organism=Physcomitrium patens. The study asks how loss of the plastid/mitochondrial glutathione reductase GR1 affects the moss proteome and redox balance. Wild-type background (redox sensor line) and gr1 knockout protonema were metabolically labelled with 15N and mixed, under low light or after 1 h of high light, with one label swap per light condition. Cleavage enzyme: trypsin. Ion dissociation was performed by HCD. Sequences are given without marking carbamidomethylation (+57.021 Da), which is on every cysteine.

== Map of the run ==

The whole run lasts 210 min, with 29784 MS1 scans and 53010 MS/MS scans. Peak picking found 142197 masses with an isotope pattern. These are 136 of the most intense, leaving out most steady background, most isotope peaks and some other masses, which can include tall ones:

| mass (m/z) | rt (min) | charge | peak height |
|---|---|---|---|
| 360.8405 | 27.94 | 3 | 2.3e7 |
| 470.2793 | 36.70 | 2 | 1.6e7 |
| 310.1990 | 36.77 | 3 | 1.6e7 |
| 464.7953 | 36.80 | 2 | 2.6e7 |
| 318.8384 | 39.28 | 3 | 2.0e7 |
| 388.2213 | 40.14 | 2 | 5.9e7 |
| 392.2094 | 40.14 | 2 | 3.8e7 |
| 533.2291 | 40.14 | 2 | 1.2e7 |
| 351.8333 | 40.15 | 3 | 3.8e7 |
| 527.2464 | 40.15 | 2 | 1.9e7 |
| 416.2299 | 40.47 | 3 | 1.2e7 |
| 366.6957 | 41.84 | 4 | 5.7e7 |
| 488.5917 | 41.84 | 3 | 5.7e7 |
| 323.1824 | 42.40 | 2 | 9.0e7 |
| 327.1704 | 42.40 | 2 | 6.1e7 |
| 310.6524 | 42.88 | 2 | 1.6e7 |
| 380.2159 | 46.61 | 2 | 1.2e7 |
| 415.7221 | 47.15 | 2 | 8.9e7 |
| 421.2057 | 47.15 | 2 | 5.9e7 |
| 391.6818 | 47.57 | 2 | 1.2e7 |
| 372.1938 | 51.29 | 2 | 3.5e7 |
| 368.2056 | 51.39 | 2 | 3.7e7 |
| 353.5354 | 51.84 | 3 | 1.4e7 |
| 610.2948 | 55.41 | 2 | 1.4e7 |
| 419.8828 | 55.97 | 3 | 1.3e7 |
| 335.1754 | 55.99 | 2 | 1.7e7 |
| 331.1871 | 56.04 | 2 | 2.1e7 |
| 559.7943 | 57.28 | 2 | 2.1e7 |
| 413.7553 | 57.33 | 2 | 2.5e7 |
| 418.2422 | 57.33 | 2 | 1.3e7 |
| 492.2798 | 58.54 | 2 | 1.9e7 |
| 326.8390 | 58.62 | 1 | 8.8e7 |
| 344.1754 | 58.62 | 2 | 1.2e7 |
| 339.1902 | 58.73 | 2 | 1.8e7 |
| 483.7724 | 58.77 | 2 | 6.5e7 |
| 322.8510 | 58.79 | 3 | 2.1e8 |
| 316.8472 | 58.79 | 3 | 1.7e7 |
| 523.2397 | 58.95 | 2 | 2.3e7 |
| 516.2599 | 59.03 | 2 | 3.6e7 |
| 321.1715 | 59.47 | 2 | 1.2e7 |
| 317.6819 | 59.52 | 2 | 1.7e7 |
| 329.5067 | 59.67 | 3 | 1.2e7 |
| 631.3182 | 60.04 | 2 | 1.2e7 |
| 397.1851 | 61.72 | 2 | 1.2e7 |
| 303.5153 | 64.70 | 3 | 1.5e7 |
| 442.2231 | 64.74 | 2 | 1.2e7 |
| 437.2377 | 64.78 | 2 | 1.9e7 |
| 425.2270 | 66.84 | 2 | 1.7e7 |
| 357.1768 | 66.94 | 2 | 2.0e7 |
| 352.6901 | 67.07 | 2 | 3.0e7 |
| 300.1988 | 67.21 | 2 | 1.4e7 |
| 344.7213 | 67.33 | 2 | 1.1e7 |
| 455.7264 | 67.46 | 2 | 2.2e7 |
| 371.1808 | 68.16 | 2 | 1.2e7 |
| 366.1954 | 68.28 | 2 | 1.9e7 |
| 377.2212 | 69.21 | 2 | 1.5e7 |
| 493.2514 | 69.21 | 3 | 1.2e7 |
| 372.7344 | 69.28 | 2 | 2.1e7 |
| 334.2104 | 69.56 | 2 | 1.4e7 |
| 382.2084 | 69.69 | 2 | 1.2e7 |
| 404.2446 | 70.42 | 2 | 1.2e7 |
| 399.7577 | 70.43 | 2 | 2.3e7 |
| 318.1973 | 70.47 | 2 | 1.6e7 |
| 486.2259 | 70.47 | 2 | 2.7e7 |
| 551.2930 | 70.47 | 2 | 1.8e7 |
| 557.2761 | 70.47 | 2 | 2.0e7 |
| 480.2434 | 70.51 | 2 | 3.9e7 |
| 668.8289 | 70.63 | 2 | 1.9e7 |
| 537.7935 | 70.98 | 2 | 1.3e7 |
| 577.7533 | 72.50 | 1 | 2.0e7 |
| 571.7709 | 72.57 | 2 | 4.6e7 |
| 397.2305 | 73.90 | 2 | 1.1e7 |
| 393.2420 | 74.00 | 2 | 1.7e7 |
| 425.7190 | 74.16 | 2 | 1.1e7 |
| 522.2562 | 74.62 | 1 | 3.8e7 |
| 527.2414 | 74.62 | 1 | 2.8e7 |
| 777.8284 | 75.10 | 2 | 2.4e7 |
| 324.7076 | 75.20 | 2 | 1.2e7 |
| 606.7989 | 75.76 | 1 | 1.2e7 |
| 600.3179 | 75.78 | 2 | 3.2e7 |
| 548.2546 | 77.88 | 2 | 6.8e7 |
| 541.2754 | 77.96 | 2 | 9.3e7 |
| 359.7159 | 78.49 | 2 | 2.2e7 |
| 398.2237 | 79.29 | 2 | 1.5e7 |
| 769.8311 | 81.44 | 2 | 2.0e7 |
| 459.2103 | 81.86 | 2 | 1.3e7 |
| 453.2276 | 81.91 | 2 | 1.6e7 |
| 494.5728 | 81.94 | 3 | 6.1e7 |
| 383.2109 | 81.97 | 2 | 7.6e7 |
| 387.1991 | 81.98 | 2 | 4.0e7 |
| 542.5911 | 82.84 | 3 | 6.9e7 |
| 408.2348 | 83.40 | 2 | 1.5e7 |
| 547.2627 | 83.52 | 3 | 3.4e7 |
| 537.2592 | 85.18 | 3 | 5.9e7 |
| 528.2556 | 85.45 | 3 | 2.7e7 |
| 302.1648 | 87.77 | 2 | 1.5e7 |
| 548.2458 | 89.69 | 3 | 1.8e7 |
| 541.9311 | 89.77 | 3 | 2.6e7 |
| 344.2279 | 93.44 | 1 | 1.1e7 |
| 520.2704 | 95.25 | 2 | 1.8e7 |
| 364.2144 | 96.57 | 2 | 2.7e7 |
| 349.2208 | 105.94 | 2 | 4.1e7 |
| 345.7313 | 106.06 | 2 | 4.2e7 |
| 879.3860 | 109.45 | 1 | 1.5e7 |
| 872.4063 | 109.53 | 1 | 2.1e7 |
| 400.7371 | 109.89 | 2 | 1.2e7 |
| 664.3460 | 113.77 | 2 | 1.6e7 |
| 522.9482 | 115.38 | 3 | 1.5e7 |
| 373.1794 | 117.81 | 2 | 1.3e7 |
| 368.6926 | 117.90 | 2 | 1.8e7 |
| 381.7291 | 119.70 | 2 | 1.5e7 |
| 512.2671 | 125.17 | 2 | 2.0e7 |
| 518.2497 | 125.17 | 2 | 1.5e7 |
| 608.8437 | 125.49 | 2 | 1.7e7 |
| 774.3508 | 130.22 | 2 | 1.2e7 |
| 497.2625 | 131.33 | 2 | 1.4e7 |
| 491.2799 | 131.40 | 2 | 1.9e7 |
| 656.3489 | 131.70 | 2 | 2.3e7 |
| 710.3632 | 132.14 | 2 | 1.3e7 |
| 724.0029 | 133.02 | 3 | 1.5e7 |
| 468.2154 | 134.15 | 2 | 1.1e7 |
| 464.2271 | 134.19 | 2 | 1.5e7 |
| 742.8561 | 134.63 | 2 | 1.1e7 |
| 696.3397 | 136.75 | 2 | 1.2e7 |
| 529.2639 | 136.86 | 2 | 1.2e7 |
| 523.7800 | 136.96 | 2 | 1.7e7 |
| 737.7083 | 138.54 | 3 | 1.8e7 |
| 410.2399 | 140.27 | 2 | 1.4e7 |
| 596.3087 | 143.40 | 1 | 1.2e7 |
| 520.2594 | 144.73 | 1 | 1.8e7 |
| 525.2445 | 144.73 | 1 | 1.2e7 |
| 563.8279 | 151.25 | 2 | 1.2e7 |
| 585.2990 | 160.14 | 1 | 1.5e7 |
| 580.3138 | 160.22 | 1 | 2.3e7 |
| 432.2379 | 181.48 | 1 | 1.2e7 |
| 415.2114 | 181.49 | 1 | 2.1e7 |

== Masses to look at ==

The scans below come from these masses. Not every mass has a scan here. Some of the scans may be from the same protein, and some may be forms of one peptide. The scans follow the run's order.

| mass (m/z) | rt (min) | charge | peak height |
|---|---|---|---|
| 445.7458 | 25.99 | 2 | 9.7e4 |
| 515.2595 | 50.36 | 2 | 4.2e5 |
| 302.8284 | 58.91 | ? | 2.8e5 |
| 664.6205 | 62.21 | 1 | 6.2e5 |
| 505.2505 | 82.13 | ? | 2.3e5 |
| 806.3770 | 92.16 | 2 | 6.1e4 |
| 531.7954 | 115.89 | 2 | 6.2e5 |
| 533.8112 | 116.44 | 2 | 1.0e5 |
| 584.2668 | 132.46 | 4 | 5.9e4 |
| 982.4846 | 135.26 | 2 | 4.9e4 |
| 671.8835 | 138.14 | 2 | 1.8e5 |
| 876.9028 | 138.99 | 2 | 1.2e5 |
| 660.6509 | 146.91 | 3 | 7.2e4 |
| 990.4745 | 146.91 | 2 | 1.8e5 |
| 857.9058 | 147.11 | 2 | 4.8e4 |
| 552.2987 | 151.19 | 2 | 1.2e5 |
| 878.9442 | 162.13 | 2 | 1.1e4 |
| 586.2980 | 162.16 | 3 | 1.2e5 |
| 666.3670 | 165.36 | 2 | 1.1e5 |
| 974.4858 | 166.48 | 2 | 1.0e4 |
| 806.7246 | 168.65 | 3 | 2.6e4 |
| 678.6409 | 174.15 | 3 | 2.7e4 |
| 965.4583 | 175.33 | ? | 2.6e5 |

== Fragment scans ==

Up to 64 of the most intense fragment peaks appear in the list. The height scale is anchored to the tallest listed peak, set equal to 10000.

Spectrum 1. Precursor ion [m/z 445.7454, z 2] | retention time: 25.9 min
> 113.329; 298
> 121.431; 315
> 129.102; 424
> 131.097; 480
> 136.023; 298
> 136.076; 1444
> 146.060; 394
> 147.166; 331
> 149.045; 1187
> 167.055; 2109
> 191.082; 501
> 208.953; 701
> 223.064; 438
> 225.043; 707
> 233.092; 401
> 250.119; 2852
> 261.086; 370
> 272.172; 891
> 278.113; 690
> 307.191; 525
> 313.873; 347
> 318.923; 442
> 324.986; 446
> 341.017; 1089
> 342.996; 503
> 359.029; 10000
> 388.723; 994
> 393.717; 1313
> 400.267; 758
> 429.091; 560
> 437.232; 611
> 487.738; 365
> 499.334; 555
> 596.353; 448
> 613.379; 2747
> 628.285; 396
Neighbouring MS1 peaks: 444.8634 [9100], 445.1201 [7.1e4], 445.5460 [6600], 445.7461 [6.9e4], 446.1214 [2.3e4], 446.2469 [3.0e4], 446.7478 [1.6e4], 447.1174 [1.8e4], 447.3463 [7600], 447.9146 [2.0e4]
Likeliest peptide: NYNVKPR
Certainty: secure, 99%
Fragment ions:
136.076	Imm-Y
250.119	a_2
261.086	b_2-17
272.172	y_2
278.113	b_2
307.191	y_5(2+)
388.723	y_6(2+)
400.267	y_3
437.232	parent-17(2+)
499.334	y_4
596.353	y_5-17
613.379	y_5

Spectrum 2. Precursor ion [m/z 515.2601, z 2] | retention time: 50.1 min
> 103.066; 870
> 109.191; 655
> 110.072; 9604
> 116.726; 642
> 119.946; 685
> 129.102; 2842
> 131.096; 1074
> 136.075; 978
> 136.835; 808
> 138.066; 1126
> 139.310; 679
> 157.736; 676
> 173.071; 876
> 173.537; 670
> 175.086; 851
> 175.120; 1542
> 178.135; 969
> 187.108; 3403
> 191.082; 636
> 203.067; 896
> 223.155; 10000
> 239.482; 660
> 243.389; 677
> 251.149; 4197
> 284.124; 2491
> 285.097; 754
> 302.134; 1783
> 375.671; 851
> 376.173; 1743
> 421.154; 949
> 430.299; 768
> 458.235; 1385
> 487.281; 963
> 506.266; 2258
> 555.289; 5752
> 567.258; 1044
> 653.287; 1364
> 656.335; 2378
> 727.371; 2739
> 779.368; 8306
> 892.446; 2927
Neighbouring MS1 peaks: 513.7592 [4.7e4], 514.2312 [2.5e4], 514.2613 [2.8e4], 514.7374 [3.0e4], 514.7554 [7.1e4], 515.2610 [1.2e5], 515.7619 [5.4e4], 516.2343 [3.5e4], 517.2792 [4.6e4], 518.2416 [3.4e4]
Likeliest peptide: HIGSEPSFR
Certainty: probable, 95%
Fragment ions:
110.072	Imm-H
175.120	y_1
223.155	a_2
251.149	b_2
506.266	y_4
779.368	y_7
892.446	y_8
Looks chimeric with: DSVATPPEGR/2 at m/z 514.76, with b_2 203.067, b_3 302.134, y_4 458.235, y_5 555.289, y_6 656.335, y_7 727.371

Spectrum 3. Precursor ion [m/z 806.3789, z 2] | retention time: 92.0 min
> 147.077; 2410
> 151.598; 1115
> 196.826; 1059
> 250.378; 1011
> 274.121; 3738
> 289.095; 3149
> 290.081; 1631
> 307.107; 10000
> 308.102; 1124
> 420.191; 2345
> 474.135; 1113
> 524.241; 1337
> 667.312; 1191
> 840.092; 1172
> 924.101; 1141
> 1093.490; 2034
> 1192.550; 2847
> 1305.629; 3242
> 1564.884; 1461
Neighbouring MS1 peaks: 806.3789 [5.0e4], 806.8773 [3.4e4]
Likeliest peptide: LHNNTSPDDVVICQ
Certainty: probable, 90%
Fragment ions:
147.077	y_1
274.121	int(IC)
289.095	y_2-18
290.081	y_2-17
307.107	y_2
420.191	y_3
667.312	b_6
1093.490	b_10
1192.550	b_11
1305.629	b_12

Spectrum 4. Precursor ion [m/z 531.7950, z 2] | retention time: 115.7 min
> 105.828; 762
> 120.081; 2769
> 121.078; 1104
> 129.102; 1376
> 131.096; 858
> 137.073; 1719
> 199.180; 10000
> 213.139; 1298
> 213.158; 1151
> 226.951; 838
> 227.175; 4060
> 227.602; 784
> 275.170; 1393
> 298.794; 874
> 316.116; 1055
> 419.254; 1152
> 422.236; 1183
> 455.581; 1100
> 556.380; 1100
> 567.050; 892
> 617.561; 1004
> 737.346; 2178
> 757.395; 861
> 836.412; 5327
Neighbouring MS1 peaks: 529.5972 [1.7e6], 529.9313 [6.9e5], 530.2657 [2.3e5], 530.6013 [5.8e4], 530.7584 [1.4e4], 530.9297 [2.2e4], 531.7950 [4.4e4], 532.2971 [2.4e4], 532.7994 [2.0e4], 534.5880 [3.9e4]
Likeliest peptide: LIVDEAFQK
Certainty: secure, 98%
Fragment ions:
120.081	Imm-F
129.102	y_1-18
199.180	a_2
213.158	int(IV)
227.175	b_2
275.170	y_2
422.236	y_3
737.346	y_6
836.412	y_7

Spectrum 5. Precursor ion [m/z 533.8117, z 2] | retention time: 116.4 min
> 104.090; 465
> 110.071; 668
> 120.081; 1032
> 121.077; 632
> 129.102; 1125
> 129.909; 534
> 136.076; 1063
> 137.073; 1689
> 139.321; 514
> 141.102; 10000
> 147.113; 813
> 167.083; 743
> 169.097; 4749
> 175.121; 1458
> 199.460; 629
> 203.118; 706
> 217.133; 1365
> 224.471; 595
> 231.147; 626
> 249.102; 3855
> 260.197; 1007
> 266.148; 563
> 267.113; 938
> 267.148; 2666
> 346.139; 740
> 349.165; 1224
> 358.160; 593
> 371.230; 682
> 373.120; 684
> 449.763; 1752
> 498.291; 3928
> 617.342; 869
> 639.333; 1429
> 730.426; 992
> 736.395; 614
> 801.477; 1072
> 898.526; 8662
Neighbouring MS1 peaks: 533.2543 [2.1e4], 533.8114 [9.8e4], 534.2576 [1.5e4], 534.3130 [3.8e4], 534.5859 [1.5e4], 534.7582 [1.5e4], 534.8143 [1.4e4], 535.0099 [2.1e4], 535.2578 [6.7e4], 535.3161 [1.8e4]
Likeliest peptide: APPALVEELK
Certainty: secure, 99%
Fragment ions:
129.102	y_1-18
141.102	a_2
147.113	y_1
169.097	b_2
260.197	y_2
266.148	b_3
358.160	int(VEE)
371.230	y_3-18
449.763	y_8(2+)
498.291	y_9(2+)
617.342	y_5
639.333	int(PALVEE)
730.426	y_6
801.477	y_7
898.526	y_8

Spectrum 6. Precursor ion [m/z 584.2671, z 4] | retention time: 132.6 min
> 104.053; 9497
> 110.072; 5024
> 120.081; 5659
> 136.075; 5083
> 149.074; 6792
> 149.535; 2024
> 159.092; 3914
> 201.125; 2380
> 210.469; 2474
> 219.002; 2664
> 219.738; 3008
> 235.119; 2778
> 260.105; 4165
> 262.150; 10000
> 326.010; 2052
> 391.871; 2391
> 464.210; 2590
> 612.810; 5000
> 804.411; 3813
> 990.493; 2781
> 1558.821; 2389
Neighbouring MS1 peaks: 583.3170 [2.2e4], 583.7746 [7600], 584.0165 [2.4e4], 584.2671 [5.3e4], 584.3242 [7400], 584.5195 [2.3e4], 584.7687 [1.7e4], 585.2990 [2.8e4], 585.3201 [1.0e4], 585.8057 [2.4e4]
Likeliest peptide: MQFYEASHDPHWGLGISDSR selected as M+1
Certainty: probable, 90%
Fragment ions:
104.053	Imm-M
110.072	Imm-H
120.081	Imm-F
136.075	Imm-Y
159.092	Imm-W
201.125	int(IS)
235.119	int(PH)
260.105	b_2
262.150	y_2
464.210	y_4
612.810	y_11(2+)
804.411	y_8
990.493	y_9

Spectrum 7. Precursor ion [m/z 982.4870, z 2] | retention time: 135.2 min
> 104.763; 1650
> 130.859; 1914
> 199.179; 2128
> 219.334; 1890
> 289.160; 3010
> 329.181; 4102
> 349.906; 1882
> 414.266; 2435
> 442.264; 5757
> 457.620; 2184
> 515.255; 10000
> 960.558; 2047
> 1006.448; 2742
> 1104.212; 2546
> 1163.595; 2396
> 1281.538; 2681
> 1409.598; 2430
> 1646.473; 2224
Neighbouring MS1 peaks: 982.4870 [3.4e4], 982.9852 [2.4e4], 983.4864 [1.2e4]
Likeliest peptide: LTNLLQQM[+15.9949]FSEQPENR
Certainty: probable, 90%
Fragment ions:
289.160	y_2
329.181	b_3
414.266	a_4
442.264	b_4
515.255	y_4
1006.448	y_8
1281.538	y_10
1409.598	y_11

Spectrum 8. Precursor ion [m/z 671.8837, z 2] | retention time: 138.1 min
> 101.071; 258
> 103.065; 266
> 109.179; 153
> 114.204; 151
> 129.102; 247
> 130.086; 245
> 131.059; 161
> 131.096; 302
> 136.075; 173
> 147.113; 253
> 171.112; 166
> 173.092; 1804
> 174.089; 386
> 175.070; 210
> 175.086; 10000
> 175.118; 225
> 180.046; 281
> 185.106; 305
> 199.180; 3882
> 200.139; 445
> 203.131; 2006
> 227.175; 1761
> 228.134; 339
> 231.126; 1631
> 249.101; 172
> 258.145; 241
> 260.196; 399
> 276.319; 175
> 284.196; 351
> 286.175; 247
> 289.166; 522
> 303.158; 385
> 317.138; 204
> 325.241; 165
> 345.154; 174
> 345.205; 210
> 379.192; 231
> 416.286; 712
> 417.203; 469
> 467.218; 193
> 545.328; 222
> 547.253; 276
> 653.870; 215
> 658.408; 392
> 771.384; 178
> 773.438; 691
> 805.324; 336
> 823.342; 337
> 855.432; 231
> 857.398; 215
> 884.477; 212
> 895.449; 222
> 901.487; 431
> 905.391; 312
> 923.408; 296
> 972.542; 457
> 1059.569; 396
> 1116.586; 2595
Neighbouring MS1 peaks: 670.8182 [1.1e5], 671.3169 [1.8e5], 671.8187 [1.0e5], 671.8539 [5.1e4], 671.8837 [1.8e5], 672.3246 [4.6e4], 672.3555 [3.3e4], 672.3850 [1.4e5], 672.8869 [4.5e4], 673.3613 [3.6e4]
Likeliest peptide: LLGSAQDIEGVIK
Certainty: secure, 99%
Fragment ions:
101.071	Imm-Q
129.102	y_1-18
130.086	y_1-17
147.113	y_1
199.180	a_2
227.175	b_2
258.145	int(LGS)
260.196	y_2
284.196	b_3
416.286	y_4
545.328	y_5
658.408	y_6
773.438	y_7
884.477	y_8-17
901.487	y_8
972.542	y_9
1059.569	y_10
1116.586	y_11

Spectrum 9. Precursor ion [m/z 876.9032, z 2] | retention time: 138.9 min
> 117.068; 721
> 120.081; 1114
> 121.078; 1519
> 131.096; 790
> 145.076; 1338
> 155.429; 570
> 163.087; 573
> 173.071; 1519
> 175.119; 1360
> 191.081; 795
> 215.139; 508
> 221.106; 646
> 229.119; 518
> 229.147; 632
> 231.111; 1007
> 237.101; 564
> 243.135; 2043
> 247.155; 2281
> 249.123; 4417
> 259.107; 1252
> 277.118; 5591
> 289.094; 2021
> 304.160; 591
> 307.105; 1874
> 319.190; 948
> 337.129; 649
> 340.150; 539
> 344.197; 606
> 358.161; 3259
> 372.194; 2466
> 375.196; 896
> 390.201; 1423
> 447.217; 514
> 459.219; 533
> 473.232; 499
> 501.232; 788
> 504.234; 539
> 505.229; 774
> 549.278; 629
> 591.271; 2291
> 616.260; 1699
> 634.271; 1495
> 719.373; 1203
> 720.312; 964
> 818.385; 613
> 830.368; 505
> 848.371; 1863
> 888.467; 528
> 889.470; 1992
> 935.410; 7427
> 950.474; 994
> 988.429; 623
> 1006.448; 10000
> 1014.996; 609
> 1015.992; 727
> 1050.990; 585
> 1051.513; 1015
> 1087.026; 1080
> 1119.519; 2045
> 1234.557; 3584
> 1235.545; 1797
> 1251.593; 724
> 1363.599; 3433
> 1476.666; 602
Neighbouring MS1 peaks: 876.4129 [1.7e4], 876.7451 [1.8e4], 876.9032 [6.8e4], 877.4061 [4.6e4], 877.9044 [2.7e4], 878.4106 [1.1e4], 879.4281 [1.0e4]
Likeliest peptide: EFLEDIASQESEAER
Certainty: secure, 99%
Fragment ions:
120.081	Imm-F
175.119	y_1
215.139	int(LE-28)
229.119	int(DI)
243.135	int(LE)
249.123	a_2
259.107	b_2-18
277.118	b_2
304.160	y_2
340.150	int(LED-18)
358.161	int(LED)
372.194	b_3-18
375.196	y_3
390.201	b_3
501.232	b_4-18
504.234	y_4
505.229	int(FLED)
591.271	y_5
616.260	b_5-18
634.271	b_5
720.312	y_6
818.385	b_7
830.368	y_7-18
848.371	y_7
935.410	y_8
988.429	y_9-18
1006.448	y_9
1119.519	y_10
1234.557	y_11
1363.599	y_12
1476.666	y_13

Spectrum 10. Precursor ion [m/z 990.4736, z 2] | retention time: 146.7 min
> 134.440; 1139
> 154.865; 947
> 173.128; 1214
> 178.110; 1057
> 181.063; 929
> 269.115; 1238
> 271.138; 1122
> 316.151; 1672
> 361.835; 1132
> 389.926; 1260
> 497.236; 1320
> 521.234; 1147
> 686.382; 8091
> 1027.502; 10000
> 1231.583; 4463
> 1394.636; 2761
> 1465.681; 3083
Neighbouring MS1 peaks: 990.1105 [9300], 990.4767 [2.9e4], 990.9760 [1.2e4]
Likeliest peptide: SIDAGAAYGFPEDPETIAR
Certainty: probable, 90%
Fragment ions:
173.128	a_2
271.138	int(AGAA)
316.151	b_3
497.236	b_6-18
686.382	y_6
1027.502	y_9
1231.583	y_11
1394.636	y_12
1465.681	y_13

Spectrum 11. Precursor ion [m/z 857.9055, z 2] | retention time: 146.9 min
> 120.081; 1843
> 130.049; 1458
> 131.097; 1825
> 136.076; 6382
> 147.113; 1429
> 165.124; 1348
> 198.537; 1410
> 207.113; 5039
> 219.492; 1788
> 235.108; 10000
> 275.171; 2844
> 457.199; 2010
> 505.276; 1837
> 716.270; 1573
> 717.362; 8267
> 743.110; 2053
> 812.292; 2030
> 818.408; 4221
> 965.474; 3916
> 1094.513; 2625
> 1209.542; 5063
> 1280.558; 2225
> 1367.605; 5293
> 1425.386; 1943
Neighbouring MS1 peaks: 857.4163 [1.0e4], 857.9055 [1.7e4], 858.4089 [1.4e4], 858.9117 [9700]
Likeliest peptide: YAISADEFTPDMVGAK
Certainty: secure, 99%
Fragment ions:
120.081	Imm-F
136.076	Imm-Y
147.113	y_1
207.113	a_2
235.108	b_2
275.171	y_3
505.276	y_5
717.362	y_7
818.408	y_8
965.474	y_9
1094.513	y_10
1209.542	y_11
1280.558	y_12
1367.605	y_13

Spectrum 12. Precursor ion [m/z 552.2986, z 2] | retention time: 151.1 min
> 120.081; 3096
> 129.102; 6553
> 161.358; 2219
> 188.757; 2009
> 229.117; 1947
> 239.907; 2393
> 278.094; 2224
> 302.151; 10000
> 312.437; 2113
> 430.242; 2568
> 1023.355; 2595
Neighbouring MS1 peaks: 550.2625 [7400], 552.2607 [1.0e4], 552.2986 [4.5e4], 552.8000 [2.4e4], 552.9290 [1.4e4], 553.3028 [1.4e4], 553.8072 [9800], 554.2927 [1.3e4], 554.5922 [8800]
Likeliest peptide: LDNAFLKPW
Certainty: favoured, 75%
Fragment ions:
120.081	Imm-F
229.117	b_2
302.151	y_2
430.242	y_3

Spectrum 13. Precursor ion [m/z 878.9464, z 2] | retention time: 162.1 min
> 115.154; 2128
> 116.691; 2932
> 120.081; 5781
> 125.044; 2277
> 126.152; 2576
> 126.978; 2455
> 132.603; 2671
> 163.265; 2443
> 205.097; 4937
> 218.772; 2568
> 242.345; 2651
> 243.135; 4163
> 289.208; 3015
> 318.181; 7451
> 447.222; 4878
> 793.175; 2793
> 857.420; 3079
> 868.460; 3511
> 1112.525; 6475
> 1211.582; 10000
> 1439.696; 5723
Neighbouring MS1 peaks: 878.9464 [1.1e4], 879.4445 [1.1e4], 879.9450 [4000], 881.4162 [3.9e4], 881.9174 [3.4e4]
Likeliest peptide: GFIEVVDELEHVQDK
Certainty: probable, 90%
Fragment ions:
120.081	Imm-F
205.097	b_2
243.135	int(IE)
318.181	b_3
447.222	b_4
868.460	y_7
1112.525	y_9
1211.582	y_10
1439.696	y_12

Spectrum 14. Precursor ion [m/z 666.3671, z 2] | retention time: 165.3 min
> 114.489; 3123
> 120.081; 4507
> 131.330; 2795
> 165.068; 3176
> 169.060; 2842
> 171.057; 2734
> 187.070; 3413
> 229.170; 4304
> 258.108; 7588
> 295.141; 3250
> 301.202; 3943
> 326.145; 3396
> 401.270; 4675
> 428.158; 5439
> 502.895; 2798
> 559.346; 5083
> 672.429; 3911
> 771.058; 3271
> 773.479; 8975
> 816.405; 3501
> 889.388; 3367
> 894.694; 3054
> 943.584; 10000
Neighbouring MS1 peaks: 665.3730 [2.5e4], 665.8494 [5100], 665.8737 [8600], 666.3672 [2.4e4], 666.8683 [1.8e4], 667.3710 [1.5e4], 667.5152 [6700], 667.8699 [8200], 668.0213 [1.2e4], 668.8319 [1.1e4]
Likeliest peptide: EGAMGLTLGELLK
Certainty: secure, 99%
Fragment ions:
169.060	b_2-18
187.070	b_2
258.108	b_3
428.158	b_5-18
559.346	y_5
672.429	y_6
773.479	y_7
943.584	y_9

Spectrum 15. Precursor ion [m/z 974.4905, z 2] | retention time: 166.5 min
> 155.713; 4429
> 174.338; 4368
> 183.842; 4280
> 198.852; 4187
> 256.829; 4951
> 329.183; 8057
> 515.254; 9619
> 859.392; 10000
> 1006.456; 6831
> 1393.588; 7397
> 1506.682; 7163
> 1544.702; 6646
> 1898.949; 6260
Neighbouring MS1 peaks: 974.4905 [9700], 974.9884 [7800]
Against scan 7, the neutral mass is about 15.99 Da lighter. The peaks in common include that scan's b_3, y_4 and y_8.
Likeliest peptide: LTNLLQQMFSEQPENR
Certainty: probable, 90%
Fragment ions:
329.183	b_3
515.254	y_4
859.392	y_7
1006.456	y_8
1506.682	y_12

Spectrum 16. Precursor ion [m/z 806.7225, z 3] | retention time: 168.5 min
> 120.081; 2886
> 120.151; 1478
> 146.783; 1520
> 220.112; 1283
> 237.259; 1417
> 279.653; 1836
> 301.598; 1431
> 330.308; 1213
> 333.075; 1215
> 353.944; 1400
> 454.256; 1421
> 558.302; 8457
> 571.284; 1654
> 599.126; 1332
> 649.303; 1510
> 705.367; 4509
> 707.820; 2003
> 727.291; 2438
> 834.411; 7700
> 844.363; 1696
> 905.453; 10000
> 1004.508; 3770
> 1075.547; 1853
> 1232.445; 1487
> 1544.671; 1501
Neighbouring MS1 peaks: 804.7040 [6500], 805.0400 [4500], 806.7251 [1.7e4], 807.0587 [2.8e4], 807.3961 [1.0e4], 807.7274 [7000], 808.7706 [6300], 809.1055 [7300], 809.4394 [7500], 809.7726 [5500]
Likeliest peptide: EGESEAAAVGGAISNAVAEFPGAASR
Certainty: probable, 90%
Fragment ions:
120.081	Imm-F
279.653	y_6(2+)
558.302	y_6
705.367	y_7
727.291	b_8-18
834.411	y_8
844.363	b_9
905.453	y_9
1004.508	y_10
1075.547	y_11

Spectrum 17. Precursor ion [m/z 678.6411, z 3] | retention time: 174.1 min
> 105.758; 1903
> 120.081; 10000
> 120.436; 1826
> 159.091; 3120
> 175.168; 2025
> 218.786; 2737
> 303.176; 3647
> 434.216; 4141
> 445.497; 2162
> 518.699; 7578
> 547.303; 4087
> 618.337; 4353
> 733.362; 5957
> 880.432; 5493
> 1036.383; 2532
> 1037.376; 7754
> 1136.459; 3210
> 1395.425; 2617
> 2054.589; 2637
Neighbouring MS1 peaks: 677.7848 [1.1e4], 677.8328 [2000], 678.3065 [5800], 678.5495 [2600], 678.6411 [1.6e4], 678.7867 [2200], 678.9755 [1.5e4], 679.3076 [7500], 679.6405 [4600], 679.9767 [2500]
Likeliest peptide: QPTHCWEDVFDAIMGAR selected as M+1
Certainty: probable, 90%
Fragment ions:
120.081	Imm-F
159.091	Imm-W
303.176	y_3
434.216	y_4
518.699	b_8-18(2+)
547.303	y_5
618.337	y_6
733.362	y_7
880.432	y_8
1036.383	b_8-18
1037.376	b_8-17

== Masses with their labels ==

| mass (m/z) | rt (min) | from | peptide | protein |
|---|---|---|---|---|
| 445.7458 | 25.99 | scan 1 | NYNVKPR | Uncharacterized protein (A0A2K1K6D3) |
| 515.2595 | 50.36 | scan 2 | HIGSEPSFR | Uncharacterized protein (A0A2K1K6D3) |
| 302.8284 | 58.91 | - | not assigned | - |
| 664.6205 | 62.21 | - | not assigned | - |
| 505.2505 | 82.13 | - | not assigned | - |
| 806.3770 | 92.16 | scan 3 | LHNNTSPDDVVICQ | Uncharacterized protein (A0A2K1K6D3) |
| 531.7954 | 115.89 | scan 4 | LIVDEAFQK | Uncharacterized protein (A0A2K1K6D3) |
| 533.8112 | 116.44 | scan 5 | APPALVEELK | Uncharacterized protein (A0A2K1K6D3) |
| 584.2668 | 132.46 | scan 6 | MQFYEASHDPHWGLGISDSR selected as M+1 | Phospholipase D (A9S9E2) |
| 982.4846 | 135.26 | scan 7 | LTNLLQQM[+15.9949]FSEQPENR | Uncharacterized protein (A0A2K1K6D3) |
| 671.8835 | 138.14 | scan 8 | LLGSAQDIEGVIK | Uncharacterized protein (A0A2K1K6D3) |
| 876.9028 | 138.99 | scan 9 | EFLEDIASQESEAER | Uncharacterized protein (A0A2K1K6D3) |
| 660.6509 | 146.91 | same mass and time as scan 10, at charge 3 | SIDAGAAYGFPEDPETIAR | Phospholipase D (A9S9E2) |
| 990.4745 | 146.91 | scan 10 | SIDAGAAYGFPEDPETIAR | Phospholipase D (A9S9E2) |
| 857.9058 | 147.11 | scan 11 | YAISADEFTPDMVGAK | Uncharacterized protein (A0A2K1K6D3) |
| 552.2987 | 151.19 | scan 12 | LDNAFLKPW (uncertain) | Phospholipase D (A9S9E2), if the peptide is right |
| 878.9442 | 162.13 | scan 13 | GFIEVVDELEHVQDK | Uncharacterized protein (A0A2K1K6D3) |
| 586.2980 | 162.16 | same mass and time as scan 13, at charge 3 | GFIEVVDELEHVQDK | Uncharacterized protein (A0A2K1K6D3) |
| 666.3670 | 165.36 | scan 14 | EGAMGLTLGELLK | Phospholipase D (A9S9E2) |
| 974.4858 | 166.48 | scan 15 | LTNLLQQMFSEQPENR | Uncharacterized protein (A0A2K1K6D3) |
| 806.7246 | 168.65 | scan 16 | EGESEAAAVGGAISNAVAEFPGAASR | Uncharacterized protein (A0A2K1KIV3) |
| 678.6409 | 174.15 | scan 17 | QPTHCWEDVFDAIMGAR selected as M+1 | Phospholipase D (A9S9E2) |
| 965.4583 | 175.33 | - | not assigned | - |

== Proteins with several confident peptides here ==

- Scans 1, 2, 3, 4, 5, 7, 8, 9, 11, 13 and 15: 10 peptides of Uncharacterized protein (LOC112285932, A0A2K1K6D3). These scans cover residues 515-529, 573-579, 588-603, 650-663, 698-706, 972-986, 1102-1117, 1188-1197, 1371-1379 and 1395-1407 of its 1420 residues.
- Scans 6, 10, 14 and 17: 4 peptides of Phospholipase D (LOC112287898, A9S9E2). These scans cover residues 145-164, 206-222, 247-259 and 467-485 of its 804 residues. Scan 12 may belong here too.